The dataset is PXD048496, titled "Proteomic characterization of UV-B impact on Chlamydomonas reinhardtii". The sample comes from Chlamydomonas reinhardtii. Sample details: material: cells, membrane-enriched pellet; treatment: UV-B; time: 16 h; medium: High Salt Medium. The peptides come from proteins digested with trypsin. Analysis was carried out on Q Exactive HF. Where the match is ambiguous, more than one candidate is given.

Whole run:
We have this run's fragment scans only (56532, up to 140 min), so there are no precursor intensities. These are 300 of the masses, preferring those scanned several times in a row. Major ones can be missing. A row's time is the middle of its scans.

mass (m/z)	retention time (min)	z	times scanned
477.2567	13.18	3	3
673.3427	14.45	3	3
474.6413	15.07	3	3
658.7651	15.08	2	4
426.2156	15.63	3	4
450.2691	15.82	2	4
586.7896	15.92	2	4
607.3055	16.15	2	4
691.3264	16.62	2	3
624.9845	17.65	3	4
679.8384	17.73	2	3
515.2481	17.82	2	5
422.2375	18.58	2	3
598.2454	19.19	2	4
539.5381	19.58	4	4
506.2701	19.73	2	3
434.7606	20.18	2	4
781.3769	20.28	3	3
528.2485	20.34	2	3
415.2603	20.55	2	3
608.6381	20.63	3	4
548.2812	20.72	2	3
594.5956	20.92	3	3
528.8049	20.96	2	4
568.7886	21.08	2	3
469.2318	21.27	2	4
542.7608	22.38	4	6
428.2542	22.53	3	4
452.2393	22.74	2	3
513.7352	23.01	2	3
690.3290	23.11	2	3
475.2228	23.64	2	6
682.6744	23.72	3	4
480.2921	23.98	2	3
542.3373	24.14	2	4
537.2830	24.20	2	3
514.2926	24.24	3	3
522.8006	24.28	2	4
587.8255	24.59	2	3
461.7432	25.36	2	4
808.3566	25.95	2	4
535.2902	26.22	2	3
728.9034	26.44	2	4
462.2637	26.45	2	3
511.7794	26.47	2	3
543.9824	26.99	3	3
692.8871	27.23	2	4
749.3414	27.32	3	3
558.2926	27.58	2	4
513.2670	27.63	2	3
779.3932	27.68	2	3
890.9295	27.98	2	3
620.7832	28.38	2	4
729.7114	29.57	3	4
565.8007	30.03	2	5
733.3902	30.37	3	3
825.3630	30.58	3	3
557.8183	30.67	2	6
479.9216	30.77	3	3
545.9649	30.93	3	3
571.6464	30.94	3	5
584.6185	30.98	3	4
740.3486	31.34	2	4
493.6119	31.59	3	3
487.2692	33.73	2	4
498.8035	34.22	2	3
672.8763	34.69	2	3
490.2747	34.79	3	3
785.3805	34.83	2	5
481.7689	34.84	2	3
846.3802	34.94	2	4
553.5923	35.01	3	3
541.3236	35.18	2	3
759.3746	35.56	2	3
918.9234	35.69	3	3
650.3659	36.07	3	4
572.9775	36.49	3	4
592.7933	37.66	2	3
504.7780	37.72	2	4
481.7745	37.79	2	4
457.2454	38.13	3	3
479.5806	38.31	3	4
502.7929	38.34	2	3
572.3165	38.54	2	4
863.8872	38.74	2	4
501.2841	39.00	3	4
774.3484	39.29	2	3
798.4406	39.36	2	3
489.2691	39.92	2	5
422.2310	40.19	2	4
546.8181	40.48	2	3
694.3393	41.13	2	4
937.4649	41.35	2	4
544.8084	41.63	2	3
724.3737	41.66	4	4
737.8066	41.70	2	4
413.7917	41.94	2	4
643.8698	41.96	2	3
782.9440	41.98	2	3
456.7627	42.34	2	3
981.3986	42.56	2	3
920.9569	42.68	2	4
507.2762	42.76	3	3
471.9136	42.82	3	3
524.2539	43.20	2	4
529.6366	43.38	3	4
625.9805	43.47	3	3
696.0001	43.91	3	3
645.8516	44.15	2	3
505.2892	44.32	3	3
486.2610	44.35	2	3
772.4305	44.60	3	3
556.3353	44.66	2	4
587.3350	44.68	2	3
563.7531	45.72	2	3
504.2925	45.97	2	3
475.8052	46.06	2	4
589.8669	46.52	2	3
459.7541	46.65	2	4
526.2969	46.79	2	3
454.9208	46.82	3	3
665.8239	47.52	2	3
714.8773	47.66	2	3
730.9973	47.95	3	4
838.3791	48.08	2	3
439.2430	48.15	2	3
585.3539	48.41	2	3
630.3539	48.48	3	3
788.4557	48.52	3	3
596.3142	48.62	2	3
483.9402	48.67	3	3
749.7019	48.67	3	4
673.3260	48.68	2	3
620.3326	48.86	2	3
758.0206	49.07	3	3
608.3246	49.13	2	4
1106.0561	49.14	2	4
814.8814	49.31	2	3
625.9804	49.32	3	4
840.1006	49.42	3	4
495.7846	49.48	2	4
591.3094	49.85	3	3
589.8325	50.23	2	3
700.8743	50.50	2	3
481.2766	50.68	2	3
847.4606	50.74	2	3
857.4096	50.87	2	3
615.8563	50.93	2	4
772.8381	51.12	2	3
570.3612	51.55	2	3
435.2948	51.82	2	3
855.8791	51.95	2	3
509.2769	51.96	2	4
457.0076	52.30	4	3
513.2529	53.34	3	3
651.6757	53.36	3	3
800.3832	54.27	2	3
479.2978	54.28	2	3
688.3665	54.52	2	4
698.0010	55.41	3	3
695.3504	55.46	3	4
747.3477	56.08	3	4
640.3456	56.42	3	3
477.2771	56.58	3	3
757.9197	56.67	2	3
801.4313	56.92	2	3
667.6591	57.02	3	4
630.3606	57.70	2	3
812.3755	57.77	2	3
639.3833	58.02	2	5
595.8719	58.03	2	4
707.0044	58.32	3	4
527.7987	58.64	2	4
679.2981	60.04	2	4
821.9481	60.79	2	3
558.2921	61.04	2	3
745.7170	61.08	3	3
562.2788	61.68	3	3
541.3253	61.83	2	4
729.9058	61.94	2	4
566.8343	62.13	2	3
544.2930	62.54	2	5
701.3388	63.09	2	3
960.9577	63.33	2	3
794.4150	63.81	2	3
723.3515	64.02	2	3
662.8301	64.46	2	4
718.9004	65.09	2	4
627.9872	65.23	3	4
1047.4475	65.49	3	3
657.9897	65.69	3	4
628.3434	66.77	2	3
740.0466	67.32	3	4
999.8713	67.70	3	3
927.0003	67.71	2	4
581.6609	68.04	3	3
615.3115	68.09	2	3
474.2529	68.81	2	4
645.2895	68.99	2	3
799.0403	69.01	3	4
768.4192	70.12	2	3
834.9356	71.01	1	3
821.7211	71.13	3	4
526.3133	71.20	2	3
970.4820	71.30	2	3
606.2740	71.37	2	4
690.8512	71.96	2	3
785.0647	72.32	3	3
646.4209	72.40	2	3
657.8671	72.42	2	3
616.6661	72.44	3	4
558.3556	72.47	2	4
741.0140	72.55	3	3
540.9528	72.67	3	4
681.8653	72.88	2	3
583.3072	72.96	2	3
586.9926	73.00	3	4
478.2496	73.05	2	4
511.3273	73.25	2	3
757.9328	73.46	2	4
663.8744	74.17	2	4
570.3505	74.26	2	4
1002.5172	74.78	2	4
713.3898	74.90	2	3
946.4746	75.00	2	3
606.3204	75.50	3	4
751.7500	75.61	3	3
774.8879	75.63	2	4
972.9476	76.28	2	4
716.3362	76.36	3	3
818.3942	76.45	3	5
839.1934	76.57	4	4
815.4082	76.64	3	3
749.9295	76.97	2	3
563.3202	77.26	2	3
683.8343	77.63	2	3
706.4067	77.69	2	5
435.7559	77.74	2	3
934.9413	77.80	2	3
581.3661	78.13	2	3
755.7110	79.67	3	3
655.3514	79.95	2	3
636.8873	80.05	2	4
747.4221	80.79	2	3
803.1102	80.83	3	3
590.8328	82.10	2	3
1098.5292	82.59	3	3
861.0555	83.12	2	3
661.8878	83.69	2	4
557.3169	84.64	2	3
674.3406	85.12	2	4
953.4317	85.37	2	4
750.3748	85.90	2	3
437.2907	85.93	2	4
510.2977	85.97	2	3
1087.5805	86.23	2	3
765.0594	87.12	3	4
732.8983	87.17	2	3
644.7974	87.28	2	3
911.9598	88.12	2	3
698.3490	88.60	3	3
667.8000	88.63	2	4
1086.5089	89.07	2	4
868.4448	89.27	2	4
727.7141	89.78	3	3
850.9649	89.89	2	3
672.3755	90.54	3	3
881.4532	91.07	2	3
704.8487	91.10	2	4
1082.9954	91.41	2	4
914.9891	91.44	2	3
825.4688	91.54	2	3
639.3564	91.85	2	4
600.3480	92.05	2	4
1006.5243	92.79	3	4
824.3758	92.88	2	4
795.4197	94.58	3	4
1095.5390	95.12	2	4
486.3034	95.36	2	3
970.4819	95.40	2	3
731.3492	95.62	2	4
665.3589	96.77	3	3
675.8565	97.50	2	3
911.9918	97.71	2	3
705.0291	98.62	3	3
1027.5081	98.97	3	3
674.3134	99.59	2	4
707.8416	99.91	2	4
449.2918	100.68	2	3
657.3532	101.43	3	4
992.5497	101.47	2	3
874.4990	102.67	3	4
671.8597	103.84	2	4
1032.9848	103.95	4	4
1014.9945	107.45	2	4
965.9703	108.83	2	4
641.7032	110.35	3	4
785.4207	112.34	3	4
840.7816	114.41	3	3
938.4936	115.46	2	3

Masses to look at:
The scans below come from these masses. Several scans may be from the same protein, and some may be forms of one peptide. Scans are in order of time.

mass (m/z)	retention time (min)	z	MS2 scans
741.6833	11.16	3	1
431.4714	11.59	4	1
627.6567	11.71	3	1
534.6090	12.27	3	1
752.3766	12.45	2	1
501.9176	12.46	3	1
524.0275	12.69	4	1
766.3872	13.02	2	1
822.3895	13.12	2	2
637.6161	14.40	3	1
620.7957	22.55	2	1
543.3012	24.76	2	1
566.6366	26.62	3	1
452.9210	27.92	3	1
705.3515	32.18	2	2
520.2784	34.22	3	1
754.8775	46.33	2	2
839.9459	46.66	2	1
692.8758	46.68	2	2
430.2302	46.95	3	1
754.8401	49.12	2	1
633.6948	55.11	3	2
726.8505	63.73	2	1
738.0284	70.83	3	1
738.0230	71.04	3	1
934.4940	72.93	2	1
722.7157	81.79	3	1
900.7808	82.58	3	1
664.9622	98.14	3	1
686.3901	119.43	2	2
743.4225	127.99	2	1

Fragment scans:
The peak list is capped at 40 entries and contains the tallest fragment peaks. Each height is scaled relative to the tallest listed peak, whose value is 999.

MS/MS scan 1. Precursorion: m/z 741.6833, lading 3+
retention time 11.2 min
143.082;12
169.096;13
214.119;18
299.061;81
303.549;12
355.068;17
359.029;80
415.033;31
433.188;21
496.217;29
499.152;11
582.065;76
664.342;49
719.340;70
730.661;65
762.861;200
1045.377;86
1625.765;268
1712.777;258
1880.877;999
Proposed sequence: AAAEPASTSSAN[Ammonia-loss]GSGPGGAAAERPR - unlikely
Protein: Uncharacterized protein (CHLRE_16g688050v5, A0A2K3CUK8), if the peptide is right
Matched peaks: y16++ (719.340), y17++ (762.861), y18+ (1625.765), y19+ (1712.777), y21+ (1880.877), b2+ (143.082), b3+ (214.119), internal PA (169.096)

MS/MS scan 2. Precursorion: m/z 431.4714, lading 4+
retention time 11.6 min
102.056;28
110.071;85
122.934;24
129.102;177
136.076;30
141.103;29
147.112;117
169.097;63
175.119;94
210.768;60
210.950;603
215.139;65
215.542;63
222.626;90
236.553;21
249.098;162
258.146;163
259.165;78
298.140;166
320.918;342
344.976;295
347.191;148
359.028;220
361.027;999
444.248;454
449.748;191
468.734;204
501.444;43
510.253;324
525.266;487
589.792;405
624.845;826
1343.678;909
Proposed sequence: LEHGEVIRDETPAEK - probable
Protein: Uncharacterized protein (CHLRE_16g688050v5, A0A2K3CUK8)
Matched peaks: y1+ (147.112), y3+ (347.191), y4+ (444.248), y4++ (222.626), y12+ (1343.678), b9++ (525.266), b10++ (589.792), y1-H2O+ (129.102), y2-H2O+ (258.146), a2+ (215.139), internal PAE (298.140), imm(E) (102.056), imm(H) (110.071)

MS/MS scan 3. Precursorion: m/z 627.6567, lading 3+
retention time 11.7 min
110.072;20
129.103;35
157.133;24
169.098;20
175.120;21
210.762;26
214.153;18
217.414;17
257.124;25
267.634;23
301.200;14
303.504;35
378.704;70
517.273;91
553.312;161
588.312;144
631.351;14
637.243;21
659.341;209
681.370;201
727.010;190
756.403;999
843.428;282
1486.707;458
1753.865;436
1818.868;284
Proposed sequence: ARLPDQQQTSPAAASPSR - probable
Protein: SET domain-containing protein (CHLRE_01g017350v5, A0A2K3E5U1)
Matched peaks: y1+ (175.120), y5+ (517.273), y6+ (588.312), y7+ (659.341), y8+ (756.403), y8++ (378.704), y9+ (843.428), b5+ (553.312), b6+ (681.370), internal PA (169.098), internal QQ (257.124)

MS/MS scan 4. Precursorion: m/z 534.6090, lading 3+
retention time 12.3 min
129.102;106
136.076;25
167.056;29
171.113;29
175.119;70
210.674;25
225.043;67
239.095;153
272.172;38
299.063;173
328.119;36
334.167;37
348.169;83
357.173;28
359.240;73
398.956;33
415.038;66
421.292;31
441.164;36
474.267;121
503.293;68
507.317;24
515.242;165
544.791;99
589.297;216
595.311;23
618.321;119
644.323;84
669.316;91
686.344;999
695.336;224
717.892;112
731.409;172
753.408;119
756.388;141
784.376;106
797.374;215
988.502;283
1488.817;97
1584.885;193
Proposed sequence: GKAEEVGAELDAKER - probable
Protein: Uncharacterized protein (CHLRE_16g688050v5, A0A2K3CUK8)
Matched peaks: y1+ (175.119), y4+ (503.293), y5+ (618.321), y6+ (731.409), y9+ (988.502), b5+ (515.242)

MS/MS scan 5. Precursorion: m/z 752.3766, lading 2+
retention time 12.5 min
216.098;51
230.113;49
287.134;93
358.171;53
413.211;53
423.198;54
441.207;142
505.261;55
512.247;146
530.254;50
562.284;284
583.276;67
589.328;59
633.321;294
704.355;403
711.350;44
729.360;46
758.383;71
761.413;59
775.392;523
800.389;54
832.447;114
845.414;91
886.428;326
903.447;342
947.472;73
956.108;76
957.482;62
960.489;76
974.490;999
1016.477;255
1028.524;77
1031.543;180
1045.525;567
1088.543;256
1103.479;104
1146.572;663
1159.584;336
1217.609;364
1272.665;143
Proposed sequence: ASGAATAAQAAAGSAAEK - confident
Protein: SMP-LTD domain-containing protein (CHLRE_01g044600v5, A0A2K3E7M7)
Matched peaks: y5+ (505.261), y6+ (562.284), y7+ (633.321), y8+ (704.355), y9+ (775.392), y10+ (903.447), y11+ (974.490), y12+ (1045.525), y13+ (1146.572), y14+ (1217.609), b3+ (216.098), b4+ (287.134), b5+ (358.171), b7+ (530.254), b10+ (800.389), y10-NH3+ (886.428), b6-H2O+ (441.207), b7-H2O+ (512.247), internal SAA (230.113)

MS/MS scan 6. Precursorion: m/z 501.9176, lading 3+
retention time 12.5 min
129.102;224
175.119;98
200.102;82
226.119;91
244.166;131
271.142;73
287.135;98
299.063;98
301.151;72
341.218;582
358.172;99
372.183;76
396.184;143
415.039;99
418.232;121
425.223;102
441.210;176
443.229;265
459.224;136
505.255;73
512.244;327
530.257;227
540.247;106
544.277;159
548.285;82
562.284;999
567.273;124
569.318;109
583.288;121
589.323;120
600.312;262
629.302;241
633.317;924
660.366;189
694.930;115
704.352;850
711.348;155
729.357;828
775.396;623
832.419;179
Same neutral mass as scan 5, at another charge and at about the same time. Recurring here: scan 5's b4+, b5+, b7+, y5+, y6+, y7+, y8+ and y9+.
Proposed sequence: ASGAATAAQAAAGSAAEK - confident
Protein: SMP-LTD domain-containing protein (CHLRE_01g044600v5, A0A2K3E7M7)
Matched peaks: y4+ (418.232), y5+ (505.255), y6+ (562.284), y7+ (633.317), y8+ (704.352), y9+ (775.396), b4+ (287.135), b5+ (358.172), b6+ (459.224), b7+ (530.257), b9+ (729.357), y1-H2O+ (129.102), y6-H2O+ (544.277), y10-H2O++ (443.229), y14-H2O++ (600.312), b6-H2O+ (441.210), b7-H2O+ (512.244), b8-H2O+ (583.288), b9-H2O+ (711.348), internal AQ (200.102), internal AAQ (271.142), internal GAAT (301.151)

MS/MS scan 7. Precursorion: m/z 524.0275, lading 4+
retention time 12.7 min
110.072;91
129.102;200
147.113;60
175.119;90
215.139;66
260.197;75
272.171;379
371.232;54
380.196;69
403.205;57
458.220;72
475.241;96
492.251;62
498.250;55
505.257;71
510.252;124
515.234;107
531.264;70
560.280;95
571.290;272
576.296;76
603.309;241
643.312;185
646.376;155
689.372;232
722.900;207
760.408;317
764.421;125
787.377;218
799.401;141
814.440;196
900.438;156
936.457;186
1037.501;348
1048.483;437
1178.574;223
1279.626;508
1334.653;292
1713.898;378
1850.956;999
Proposed sequence: LEHGEVIRDETPAEKELK - probable
Protein: Uncharacterized protein (CHLRE_16g688050v5, A0A2K3CUK8)
Matched peaks: y1+ (147.113), y2+ (260.197), y5+ (646.376), y13++ (764.421), y15+ (1713.898), y16+ (1850.956), b3+ (380.196), b10+ (1178.574), b11+ (1279.626), y1-H2O+ (129.102), y3-H2O+ (371.232), y10-H2O++ (571.290), a2+ (215.139), internal AEKE (458.220), imm(H) (110.072)

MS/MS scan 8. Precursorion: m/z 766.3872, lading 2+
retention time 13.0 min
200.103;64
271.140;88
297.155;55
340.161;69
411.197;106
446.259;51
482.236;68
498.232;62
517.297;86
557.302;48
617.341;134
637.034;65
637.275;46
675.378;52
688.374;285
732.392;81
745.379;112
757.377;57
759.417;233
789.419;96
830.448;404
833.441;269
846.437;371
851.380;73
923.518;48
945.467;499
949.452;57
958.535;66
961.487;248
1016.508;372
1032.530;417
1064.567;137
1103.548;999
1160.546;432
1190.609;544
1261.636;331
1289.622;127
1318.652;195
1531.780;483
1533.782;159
Proposed sequence: AGAAASAAQSSAAAAVEK - confident
Protein: SMP-LTD domain-containing protein (CHLRE_01g044600v5, A0A2K3E7M7)
Matched peaks: y4+ (446.259), y5+ (517.297), y9+ (833.441), y10+ (961.487), y11+ (1032.530), y12+ (1103.548), y13+ (1190.609), y14+ (1261.636), b3+ (200.103), b4+ (271.140), b6-H2O+ (411.197), b7-H2O+ (482.236), p-H2O++ (757.377)

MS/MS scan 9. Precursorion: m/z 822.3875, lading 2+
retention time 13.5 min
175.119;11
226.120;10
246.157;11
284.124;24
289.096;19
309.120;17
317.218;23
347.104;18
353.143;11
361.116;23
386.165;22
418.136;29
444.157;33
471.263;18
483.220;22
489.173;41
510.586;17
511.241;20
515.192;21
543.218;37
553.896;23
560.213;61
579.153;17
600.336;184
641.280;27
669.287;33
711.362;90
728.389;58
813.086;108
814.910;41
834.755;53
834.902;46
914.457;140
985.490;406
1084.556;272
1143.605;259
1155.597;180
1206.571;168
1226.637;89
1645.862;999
Proposed sequence: AGC[Carbamidomethyl]EAAVAADQPADVAK - confident
Protein: RRM domain-containing protein (CHLRE_12g546700v5, A0A2K3D6H8)
Matched peaks: y3+ (317.218), y6+ (600.336), y7+ (728.389), y9+ (914.457), y10+ (985.490), y11+ (1084.556), y12+ (1155.597), y13+ (1226.637), b3+ (289.096), b4+ (418.136), b5+ (489.173), b6+ (560.213), y7-NH3+ (711.362), b7-H2O+ (641.280), internal QP (226.120), internal PAD (284.124), internal C[Carbamidomethyl]EA (361.116), internal AADQ (386.165)

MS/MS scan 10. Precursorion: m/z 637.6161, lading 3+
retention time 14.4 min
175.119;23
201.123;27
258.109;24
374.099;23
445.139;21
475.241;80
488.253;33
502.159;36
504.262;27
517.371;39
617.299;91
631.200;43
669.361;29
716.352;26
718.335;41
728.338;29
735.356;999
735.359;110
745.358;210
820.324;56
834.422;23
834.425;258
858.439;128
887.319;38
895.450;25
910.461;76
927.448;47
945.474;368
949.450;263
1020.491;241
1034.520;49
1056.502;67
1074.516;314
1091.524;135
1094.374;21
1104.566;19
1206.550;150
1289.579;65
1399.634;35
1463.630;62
Proposed sequence: ATQEQM[Oxidation]DAADVPYHYR - confident
Protein: NADH dehydrogenase [ubiquinone] 1 beta subcomplex subunit 7 (CHLRE_06g278188v5, Q6UKY7)
Matched peaks: y1+ (175.119), y3+ (475.241), y5+ (735.356), y6+ (834.425), y7+ (949.450), y8+ (1020.491), y9+ (1091.524), y10+ (1206.550), y5-NH3+ (718.335), y12-H2O+ (1463.630), internal QE (258.109)
Probable second peptide in the scan: SLESLQENAQR [z=2] - b2+ (201.123), y4+ (488.253), y5+ (617.299), y6+ (745.358), y7+ (858.439), y8+ (945.474), y9+ (1074.516)

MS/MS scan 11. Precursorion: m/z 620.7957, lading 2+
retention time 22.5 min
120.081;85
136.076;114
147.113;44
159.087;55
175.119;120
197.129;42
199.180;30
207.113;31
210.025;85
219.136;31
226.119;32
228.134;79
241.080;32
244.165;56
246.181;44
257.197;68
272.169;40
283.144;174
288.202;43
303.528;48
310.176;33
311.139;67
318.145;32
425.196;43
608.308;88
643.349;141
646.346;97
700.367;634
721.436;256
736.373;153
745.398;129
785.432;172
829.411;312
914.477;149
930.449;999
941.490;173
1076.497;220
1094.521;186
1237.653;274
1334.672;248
Proposed sequence: FYTEGPEELR - confident
Protein: Uncharacterized protein (CHLRE_16g662800v5, A0A2K3CTM4)
Matched peaks: y1+ (175.119), y2+ (288.202), y5+ (643.349), y6+ (700.367), y7+ (829.411), y8+ (930.449), b2+ (311.139), y9-NH3+ (1076.497), a2+ (283.144), imm(F) (120.081), imm(Y) (136.076)

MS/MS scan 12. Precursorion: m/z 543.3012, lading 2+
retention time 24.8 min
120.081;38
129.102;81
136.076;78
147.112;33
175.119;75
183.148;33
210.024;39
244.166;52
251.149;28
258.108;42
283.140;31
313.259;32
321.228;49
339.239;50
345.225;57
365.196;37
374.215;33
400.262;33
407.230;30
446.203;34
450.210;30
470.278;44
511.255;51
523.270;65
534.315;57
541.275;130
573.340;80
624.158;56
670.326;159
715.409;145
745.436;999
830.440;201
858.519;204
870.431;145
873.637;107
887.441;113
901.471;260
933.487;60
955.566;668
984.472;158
Proposed sequence: IAADAALDAVR - confident
Protein: Protein kinase domain-containing protein (CHLRE_13g565260v5, A0A2K3CZ76)
Matched peaks: y1+ (175.119), y3+ (345.225), y5+ (573.340), y7+ (715.409), y8+ (830.440), y9+ (901.471)
Probable second peptide in the scan: KPLPVFQVR [z=2] - b3+ (339.239), y6+ (745.436), y7+ (858.519), y8+ (955.566)

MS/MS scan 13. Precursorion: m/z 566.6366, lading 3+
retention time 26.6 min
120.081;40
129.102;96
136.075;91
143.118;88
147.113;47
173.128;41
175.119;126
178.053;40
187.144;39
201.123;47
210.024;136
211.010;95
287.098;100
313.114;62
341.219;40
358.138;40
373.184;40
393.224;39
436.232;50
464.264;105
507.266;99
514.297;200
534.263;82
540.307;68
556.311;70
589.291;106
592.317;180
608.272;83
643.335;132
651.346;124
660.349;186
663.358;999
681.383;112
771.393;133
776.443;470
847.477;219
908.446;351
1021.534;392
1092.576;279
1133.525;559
Proposed sequence: AVLANHALSGSYPLER - likely
Protein: FAS1 domain-containing protein (CHLRE_17g745097v5, A0A2K3CS22), if the peptide is right
Matched peaks: y1+ (175.119), y4+ (514.297), y8+ (908.446), y10+ (1092.576), b11+ (1021.534), b7-NH3+ (660.349), a2+ (143.118), internal LANH (436.232), imm(Y) (136.075)
Probable second peptide in the scan: GNDAIAQAFAR [z=2] - b3+ (287.098), b4+ (358.138), y3+ (393.224), y4+ (464.264), y5+ (592.317), y6+ (663.358), y7+ (776.443), y8+ (847.477)

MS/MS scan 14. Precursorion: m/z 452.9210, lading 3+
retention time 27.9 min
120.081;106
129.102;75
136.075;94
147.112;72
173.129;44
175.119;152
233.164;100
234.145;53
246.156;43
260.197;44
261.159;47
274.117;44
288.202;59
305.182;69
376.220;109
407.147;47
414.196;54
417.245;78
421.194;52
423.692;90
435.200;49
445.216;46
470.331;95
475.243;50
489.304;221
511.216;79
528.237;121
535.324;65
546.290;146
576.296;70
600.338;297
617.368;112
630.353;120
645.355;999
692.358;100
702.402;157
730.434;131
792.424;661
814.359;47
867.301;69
Proposed sequence: NPSTGAVLQIAASK - confident
Protein: Uncharacterized protein (CHLRE_06g285401v5, A0A2K3DPX1)
Matched peaks: y1+ (147.112), y2+ (234.145), y3+ (305.182), y4+ (376.220), y5+ (489.304), y6+ (617.368), y7+ (730.434), b6+ (528.237), y1-H2O+ (129.102), y6-NH3+ (600.338), b6-NH3+ (511.216), internal PSTGA (414.196)

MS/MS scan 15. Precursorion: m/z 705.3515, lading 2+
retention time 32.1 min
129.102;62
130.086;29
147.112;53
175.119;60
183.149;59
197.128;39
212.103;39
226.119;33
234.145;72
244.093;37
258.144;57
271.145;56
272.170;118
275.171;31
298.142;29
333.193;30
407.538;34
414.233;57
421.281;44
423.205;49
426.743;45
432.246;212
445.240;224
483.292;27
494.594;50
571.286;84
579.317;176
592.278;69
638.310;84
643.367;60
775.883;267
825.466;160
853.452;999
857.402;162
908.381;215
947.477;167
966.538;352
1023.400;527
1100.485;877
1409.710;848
Proposed sequence: VPLNEYDFPTSK - confident
Protein: ATP-dependent RNA helicase (CHLRE_07g314900v5, A0A2K3DIM4)
Matched peaks: y1+ (147.112), y2+ (234.145), y4+ (432.246), y5+ (579.317), y7+ (857.402), y9+ (1100.485), b2+ (197.128), y1-H2O+ (129.102), y1-NH3+ (130.086), y4-H2O+ (414.233)

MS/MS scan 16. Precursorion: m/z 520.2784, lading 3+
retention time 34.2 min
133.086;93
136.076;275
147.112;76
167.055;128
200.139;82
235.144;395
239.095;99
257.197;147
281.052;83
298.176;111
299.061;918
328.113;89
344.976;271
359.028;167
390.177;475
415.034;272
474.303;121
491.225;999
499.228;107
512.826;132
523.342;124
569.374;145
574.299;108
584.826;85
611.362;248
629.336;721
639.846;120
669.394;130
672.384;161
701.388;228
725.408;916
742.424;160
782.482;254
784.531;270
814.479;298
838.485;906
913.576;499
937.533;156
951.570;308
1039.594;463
Proposed sequence: YVESEILNHSVLR - probable
Protein: Protein kinase domain-containing protein (CHLRE_11g481000v5, A0A2K3D8P8)
Matched peaks: y4+ (474.303), y5+ (611.362), y6+ (725.408), y7+ (838.485), y8+ (951.570), y11-H2O++ (639.846), a2+ (235.144), imm(Y) (136.076)

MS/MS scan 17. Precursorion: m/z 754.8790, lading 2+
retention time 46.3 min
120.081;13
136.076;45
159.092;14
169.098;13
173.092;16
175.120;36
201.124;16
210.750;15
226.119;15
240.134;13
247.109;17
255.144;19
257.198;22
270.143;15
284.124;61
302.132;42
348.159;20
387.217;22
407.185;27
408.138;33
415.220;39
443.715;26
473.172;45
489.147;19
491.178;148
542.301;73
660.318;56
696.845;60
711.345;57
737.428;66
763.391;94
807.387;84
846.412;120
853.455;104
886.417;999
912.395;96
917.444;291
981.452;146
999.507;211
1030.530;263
Proposed sequence: ATEILAM[Oxidation]LDNM[Oxidation]VR - possible
Protein: Protein kinase domain-containing protein (CHLRE_11g481000v5, A0A2K3D8P8), if the peptide is right
Matched peaks: y1+ (175.120), y6+ (763.391), y8+ (981.452), b2+ (173.092), b3+ (302.132), b4+ (415.220), y7-CH4SO+ (846.412), y11-NH3++ (660.318), b3-H2O+ (284.124)

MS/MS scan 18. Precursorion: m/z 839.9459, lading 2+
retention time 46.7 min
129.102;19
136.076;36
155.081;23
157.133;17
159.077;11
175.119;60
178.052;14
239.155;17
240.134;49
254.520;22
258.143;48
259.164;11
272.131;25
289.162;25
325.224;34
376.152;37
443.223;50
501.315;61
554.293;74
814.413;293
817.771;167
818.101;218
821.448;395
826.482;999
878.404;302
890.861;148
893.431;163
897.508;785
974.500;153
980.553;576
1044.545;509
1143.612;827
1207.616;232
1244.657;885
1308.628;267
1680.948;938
Proposed sequence: VGTLTYM[Oxidation]APEVLVNR - confident
Protein: Protein kinase domain-containing protein (CHLRE_11g481000v5, A0A2K3D8P8)
Matched peaks: y1+ (175.119), y2+ (289.162), y4+ (501.315), y7+ (826.482), y8+ (897.508), y9+ (1044.545), y10+ (1207.616), b3+ (258.143), y2-NH3+ (272.131), y9-CH4SO+ (980.553), y10-CH4SO+ (1143.612), y11-CH4SO+ (1244.657), b3-H2O+ (240.134), a2+ (129.102), imm(Y) (136.076)

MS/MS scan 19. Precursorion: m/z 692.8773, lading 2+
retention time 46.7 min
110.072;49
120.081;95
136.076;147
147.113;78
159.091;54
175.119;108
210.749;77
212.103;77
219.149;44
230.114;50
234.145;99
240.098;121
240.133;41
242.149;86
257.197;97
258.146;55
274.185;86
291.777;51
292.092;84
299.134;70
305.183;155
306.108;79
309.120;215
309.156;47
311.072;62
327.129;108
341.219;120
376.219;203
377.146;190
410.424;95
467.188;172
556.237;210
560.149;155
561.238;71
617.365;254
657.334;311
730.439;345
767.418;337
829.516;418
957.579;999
Relative to scan 14, this peptide measures about 28.00 Da heavier. Recurring here: that scan's y1+, y2+, y3+, y4+, y6+ and y7+. Shifted by that mass: that scan's b6+ to 556.237.
Proposed sequence: [Formyl]-NPSTGAVLQIAASK - probable
Protein: Uncharacterized protein (CHLRE_06g285401v5, A0A2K3DPX1)
Matched peaks: y1+ (147.113), y2+ (234.145), y3+ (305.183), y4+ (376.219), y6+ (617.365), y7+ (730.439), y8+ (829.516), y10+ (957.579), b2+ (240.098), b3+ (327.129), b6+ (556.237), b3-H2O+ (309.120), b5-H2O+ (467.188), a2+ (212.103), a3+ (299.134), internal TGA (230.114), internal LQ (242.149), internal VLQ (341.219)

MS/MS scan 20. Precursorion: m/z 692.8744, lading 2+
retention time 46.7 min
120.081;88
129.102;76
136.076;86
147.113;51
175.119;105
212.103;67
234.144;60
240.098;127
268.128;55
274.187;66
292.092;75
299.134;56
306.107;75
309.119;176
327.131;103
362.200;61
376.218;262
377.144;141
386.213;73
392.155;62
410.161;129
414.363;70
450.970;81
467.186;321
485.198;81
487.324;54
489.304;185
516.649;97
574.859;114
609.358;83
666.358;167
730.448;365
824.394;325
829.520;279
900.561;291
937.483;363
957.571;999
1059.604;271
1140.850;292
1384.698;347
Same precursor as scan 19 and at about the same time. Shared peaks include that scan's b2+, b3+, y1+, y2+, y4+, y7+, y8+ and y10+.
Proposed sequence: [Formyl]-NPSTGAVLQIAASK - probable
Protein: Uncharacterized protein (CHLRE_06g285401v5, A0A2K3DPX1)
Matched peaks: y1+ (147.113), y2+ (234.144), y4+ (376.218), y5+ (489.304), y7+ (730.448), y8+ (829.520), y9+ (900.561), y10+ (957.571), b2+ (240.098), b3+ (327.131), b5+ (485.198), y1-H2O+ (129.102), b3-H2O+ (309.119), b4-H2O+ (410.161), b5-H2O+ (467.186), a2+ (212.103), a3+ (299.134)

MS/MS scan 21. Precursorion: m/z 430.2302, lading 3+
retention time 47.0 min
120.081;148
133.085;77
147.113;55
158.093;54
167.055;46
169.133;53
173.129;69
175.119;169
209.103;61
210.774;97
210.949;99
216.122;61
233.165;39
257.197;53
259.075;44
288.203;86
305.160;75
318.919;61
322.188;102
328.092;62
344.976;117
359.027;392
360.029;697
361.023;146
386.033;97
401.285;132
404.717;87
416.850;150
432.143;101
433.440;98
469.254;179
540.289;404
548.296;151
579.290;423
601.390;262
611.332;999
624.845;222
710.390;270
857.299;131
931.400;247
Proposed sequence: AHQELVAAFFR - confident
Protein: Protein arginine N-methyltransferase (CHLRE_03g176550v5, A0A2K3DXG2)
Matched peaks: y1+ (175.119), y2+ (322.188), y3+ (469.254), y4+ (540.289), y5+ (611.332), y6+ (710.390), b2+ (209.103), b5+ (579.290), y1-NH3+ (158.093), y2-NH3+ (305.160), imm(F) (120.081)

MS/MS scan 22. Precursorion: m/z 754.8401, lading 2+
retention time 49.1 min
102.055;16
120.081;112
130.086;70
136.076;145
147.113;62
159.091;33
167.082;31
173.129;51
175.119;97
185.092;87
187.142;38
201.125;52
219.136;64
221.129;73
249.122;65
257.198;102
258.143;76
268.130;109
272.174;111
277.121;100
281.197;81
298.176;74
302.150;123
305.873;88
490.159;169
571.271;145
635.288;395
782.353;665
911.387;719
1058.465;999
Proposed sequence: TTTFFEFC[Carbamidomethyl]QAEK - probable
Protein: ATP-dependent RNA helicase (CHLRE_07g314900v5, A0A2K3DIM4)
Matched peaks: y1+ (147.113), y5+ (635.288), y6+ (782.353), y7+ (911.387), y8+ (1058.465), y1-NH3+ (130.086), y2-H2O+ (258.143), b2-H2O+ (185.092), internal TF-CO (221.129), internal TF (249.122), internal FE (277.121), imm(E) (102.055), imm(F) (120.081)

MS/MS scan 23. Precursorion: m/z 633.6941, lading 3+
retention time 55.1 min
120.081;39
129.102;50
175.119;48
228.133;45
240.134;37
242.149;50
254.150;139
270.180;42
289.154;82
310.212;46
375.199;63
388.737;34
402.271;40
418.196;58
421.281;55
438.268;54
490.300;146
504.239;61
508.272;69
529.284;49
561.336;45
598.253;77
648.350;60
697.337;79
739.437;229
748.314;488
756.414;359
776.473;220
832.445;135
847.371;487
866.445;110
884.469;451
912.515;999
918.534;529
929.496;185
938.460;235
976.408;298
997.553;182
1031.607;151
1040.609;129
Against scan 14, this peptide measures about 542.32 Da heavier. Shifted by that mass: scan 14's y2+ to 776.473 (y7+ here), y4+ to 918.534 (y9+ here), y5+ to 1031.607 (y10+ here).
Proposed sequence: NPSTGAVLQIAASKAPVFK - probable
Protein: Uncharacterized protein (CHLRE_06g285401v5, A0A2K3DPX1)
Matched peaks: y4+ (490.300), y5+ (561.336), y7+ (776.473), y7++ (388.737), y9+ (918.534), y10+ (1031.607), y1-H2O+ (129.102), imm(F) (120.081)

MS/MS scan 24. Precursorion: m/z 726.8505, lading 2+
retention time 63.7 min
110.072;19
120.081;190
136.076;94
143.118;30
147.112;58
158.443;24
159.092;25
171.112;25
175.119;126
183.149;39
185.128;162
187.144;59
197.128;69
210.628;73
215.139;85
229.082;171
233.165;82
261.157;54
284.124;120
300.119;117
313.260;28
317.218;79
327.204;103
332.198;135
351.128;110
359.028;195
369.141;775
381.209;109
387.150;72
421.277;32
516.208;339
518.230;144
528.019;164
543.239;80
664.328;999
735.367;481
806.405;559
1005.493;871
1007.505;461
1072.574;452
Proposed sequence: [Formyl]-EAASFLAAPADYAK - probable
Protein: E1 ubiquitin-activating enzyme (CHLRE_09g386400v5, A8J1C1)
Matched peaks: y1+ (147.112), y3+ (381.209), y6+ (664.328), y7+ (735.367), y8+ (806.405), b2+ (229.082), b3+ (300.119), b4+ (387.150), b4-H2O+ (369.141), b5-H2O+ (516.208), internal LA (185.128), internal FL-CO (233.165), internal FL (261.157), internal PAD (284.124), internal FLA (332.198), imm(F) (120.081), imm(Y) (136.076)

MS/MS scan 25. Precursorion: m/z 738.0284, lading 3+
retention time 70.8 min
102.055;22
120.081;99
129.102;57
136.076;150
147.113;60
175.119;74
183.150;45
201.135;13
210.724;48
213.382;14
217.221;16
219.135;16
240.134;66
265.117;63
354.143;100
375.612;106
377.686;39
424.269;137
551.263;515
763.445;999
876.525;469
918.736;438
Proposed sequence: RPAVPLELYEFEGC[Carbamidomethyl]PFC[Carbamidomethyl]K - probable
Protein: GST N-terminal domain-containing protein (CHLRE_06g261500v5, A0A2K3DMQ1)
Matched peaks: y1+ (147.113), y4+ (551.263), b4+ (424.269), b7+ (763.445), b8+ (876.525), y1-H2O+ (129.102), imm(E) (102.055), imm(F) (120.081), imm(Y) (136.076)

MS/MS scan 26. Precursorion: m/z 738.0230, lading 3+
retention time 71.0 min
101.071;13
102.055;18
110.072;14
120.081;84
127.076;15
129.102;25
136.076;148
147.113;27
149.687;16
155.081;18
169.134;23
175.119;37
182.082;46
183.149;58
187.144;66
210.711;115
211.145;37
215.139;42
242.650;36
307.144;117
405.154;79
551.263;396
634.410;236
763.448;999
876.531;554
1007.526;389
Same precursor as scan 25 and at about the same time. Shared peaks include scan 25's b7+, b8+, y1+ and y4+.
Proposed sequence: RPAVPLELYEFEGC[Carbamidomethyl]PFC[Carbamidomethyl]K - probable
Protein: GST N-terminal domain-containing protein (CHLRE_06g261500v5, A0A2K3DMQ1)
Matched peaks: y1+ (147.113), y2+ (307.144), y4+ (551.263), b6+ (634.410), b7+ (763.448), b8+ (876.531), y1-H2O+ (129.102), internal PL-CO (183.149), internal PL (211.145), imm(E) (102.055), imm(F) (120.081), imm(Y) (136.076)

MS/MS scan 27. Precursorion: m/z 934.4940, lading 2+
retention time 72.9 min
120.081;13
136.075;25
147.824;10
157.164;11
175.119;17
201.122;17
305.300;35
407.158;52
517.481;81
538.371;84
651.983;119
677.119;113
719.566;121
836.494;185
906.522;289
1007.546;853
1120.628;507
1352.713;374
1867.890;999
Proposed sequence: EYNLDLITTAPTVVYR - probable
Protein: Translation factor GUF1 homolog, chloroplastic (CHLRE_03g165000v5, A0A2K3DWN1)
Matched peaks: y1+ (175.119), y8+ (906.522), y9+ (1007.546), y10+ (1120.628), b3+ (407.158), internal TV (201.122), imm(Y) (136.075)

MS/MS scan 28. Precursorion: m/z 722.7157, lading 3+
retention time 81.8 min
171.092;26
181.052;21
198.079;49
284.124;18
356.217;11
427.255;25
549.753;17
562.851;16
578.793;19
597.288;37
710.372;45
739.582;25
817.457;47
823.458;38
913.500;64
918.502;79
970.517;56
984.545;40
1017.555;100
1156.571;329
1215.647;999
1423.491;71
Proposed sequence: KLEQALTEPGEFLLTDFSK - probable
Protein: E1 ubiquitin-activating enzyme (CHLRE_09g386400v5, A8J1C1)
Matched peaks: y5+ (597.288), y6+ (710.372), y7+ (823.458), y8+ (970.517), y10+ (1156.571), y10++ (578.793), b8+ (913.500), internal EPG (284.124)

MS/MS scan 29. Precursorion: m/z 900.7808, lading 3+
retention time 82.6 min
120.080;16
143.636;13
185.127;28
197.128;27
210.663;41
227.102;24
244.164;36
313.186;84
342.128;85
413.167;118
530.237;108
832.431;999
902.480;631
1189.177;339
Proposed sequence: IAQLTYTFPEDATTSTGAPFWSAPK - possible
Protein: E1 ubiquitin-activating enzyme (CHLRE_09g386400v5, A8J1C1), if the peptide is right
Matched peaks: y2+ (244.164), y7+ (832.431), b2+ (185.127), b3+ (313.186), internal PE (227.102), internal PED (342.128), internal PEDA (413.167), imm(F) (120.080)

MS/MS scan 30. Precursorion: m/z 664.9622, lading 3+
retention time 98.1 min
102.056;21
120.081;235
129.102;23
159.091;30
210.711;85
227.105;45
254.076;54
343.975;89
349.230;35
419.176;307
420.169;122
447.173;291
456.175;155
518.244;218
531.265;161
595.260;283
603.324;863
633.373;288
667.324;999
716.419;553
Proposed sequence: none found

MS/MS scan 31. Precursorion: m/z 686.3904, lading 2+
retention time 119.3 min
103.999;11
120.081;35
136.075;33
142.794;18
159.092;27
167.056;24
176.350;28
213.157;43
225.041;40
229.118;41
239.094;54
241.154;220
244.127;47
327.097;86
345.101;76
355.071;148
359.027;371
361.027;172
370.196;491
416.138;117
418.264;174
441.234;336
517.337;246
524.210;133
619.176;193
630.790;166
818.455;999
Proposed sequence: [Formyl]-LVEAIATEVGLTK - probable
Protein: Uncharacterized protein (CHLRE_06g285401v5, A0A2K3DPX1)
Matched peaks: y4+ (418.264), y5+ (517.337), y8+ (818.455), b2+ (241.154), b3+ (370.196), b4+ (441.234), a2+ (213.157), internal VE (229.118)

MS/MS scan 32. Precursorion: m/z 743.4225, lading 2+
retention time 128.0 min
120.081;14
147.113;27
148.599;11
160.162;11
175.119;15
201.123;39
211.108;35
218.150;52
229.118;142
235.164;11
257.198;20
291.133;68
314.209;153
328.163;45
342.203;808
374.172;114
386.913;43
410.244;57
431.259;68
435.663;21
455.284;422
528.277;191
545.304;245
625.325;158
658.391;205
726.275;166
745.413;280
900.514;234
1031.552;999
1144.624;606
Proposed sequence: unidentified

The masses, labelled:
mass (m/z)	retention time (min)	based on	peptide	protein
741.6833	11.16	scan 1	AAAEPASTSSAN[Ammonia-loss]GSGPGGAAAERPR (only a guess)	Uncharacterized protein (A0A2K3CUK8), if the peptide is right
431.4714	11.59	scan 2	LEHGEVIRDETPAEK	Uncharacterized protein (A0A2K3CUK8)
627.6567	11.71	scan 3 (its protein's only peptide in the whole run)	ARLPDQQQTSPAAASPSR	SET domain-containing protein (A0A2K3E5U1) (rests on one peptide)
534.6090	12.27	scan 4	GKAEEVGAELDAKER	Uncharacterized protein (A0A2K3CUK8)
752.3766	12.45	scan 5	ASGAATAAQAAAGSAAEK	SMP-LTD domain-containing protein (A0A2K3E7M7)
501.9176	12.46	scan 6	ASGAATAAQAAAGSAAEK	SMP-LTD domain-containing protein (A0A2K3E7M7)
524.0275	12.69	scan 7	LEHGEVIRDETPAEKELK	Uncharacterized protein (A0A2K3CUK8)
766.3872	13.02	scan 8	AGAAASAAQSSAAAAVEK	SMP-LTD domain-containing protein (A0A2K3E7M7)
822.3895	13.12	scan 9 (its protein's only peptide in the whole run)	AGC[Carbamidomethyl]EAAVAADQPADVAK	RRM domain-containing protein (A0A2K3D6H8) (rests on one peptide)
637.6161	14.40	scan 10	ATQEQM[Oxidation]DAADVPYHYR	NADH dehydrogenase [ubiquinone] 1 beta subcomplex subunit 7 (Q6UKY7)
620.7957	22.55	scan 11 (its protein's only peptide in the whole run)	FYTEGPEELR	Uncharacterized protein (A0A2K3CTM4) (rests on one peptide)
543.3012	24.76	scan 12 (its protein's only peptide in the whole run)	IAADAALDAVR	Protein kinase domain-containing protein (A0A2K3CZ76) (rests on one peptide)
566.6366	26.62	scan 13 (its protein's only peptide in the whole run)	AVLANHALSGSYPLER (uncertain)	FAS1 domain-containing protein (A0A2K3CS22), if the peptide is right (rests on one peptide)
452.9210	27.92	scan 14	NPSTGAVLQIAASK	Uncharacterized protein (A0A2K3DPX1)
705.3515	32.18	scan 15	VPLNEYDFPTSK	ATP-dependent RNA helicase (A0A2K3DIM4)
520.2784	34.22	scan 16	YVESEILNHSVLR	Protein kinase domain-containing protein (A0A2K3D8P8)
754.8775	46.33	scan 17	ATEILAM[Oxidation]LDNM[Oxidation]VR (uncertain)	Protein kinase domain-containing protein (A0A2K3D8P8), if the peptide is right
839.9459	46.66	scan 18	VGTLTYM[Oxidation]APEVLVNR	Protein kinase domain-containing protein (A0A2K3D8P8)
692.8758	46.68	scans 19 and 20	[Formyl]-NPSTGAVLQIAASK	Uncharacterized protein (A0A2K3DPX1)
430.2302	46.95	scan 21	AHQELVAAFFR	Protein arginine N-methyltransferase (A0A2K3DXG2)
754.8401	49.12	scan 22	TTTFFEFC[Carbamidomethyl]QAEK	ATP-dependent RNA helicase (A0A2K3DIM4)
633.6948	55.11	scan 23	NPSTGAVLQIAASKAPVFK	Uncharacterized protein (A0A2K3DPX1)
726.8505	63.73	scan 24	[Formyl]-EAASFLAAPADYAK	E1 ubiquitin-activating enzyme (A8J1C1)
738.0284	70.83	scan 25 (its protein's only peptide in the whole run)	RPAVPLELYEFEGC[Carbamidomethyl]PFC[Carbamidomethyl]K	GST N-terminal domain-containing protein (A0A2K3DMQ1) (rests on one peptide)
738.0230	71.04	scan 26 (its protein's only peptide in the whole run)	RPAVPLELYEFEGC[Carbamidomethyl]PFC[Carbamidomethyl]K	GST N-terminal domain-containing protein (A0A2K3DMQ1) (rests on one peptide)
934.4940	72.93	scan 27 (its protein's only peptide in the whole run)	EYNLDLITTAPTVVYR	Translation factor GUF1 homolog, chloroplastic (A0A2K3DWN1) (rests on one peptide)
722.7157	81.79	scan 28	KLEQALTEPGEFLLTDFSK	E1 ubiquitin-activating enzyme (A8J1C1)
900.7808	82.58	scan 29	IAQLTYTFPEDATTSTGAPFWSAPK (uncertain)	E1 ubiquitin-activating enzyme (A8J1C1), if the peptide is right
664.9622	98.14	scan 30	no label	-
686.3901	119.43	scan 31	[Formyl]-LVEAIATEVGLTK	Uncharacterized protein (A0A2K3DPX1)
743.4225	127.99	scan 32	no label	-

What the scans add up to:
- Scans 2, 4 and 7: 3 peptides of Uncharacterized protein (CHLRE_16g688050v5, A0A2K3CUK8). These scans cover residues 362-379 and 404-418 of its 503 residues. Scan 1 may belong here too.
- Scans 5, 6 and 8: 2 peptides of SMP-LTD domain-containing protein (CHLRE_01g044600v5, A0A2K3E7M7). These scans cover residues 76-93 and 238-255 of its 1441 residues.
- Scans 14, 19, 20, 23 and 31: 3 peptides of Uncharacterized protein (CHLRE_06g285401v5, A0A2K3DPX1). These scans cover residues 44-56 and 100-118 of its 178 residues.
- Scans 15 and 22: 2 peptides of ATP-dependent RNA helicase (CHLRE_07g314900v5, A0A2K3DIM4). These scans cover residues 520-531 and 601-612 of its 731 residues.
- Scans 16 and 18: 2 peptides of Protein kinase domain-containing protein (CHLRE_11g481000v5, A0A2K3D8P8). These scans cover residues 53-65 and 171-185 of its 365 residues. Scan 17 may belong here too.
- Scans 24 and 28: 2 peptides of E1 ubiquitin-activating enzyme (CHLRE_09g386400v5, A8J1C1). These scans cover residues 292-310 and 662-675 of its 1061 residues. Scan 29 may belong here too.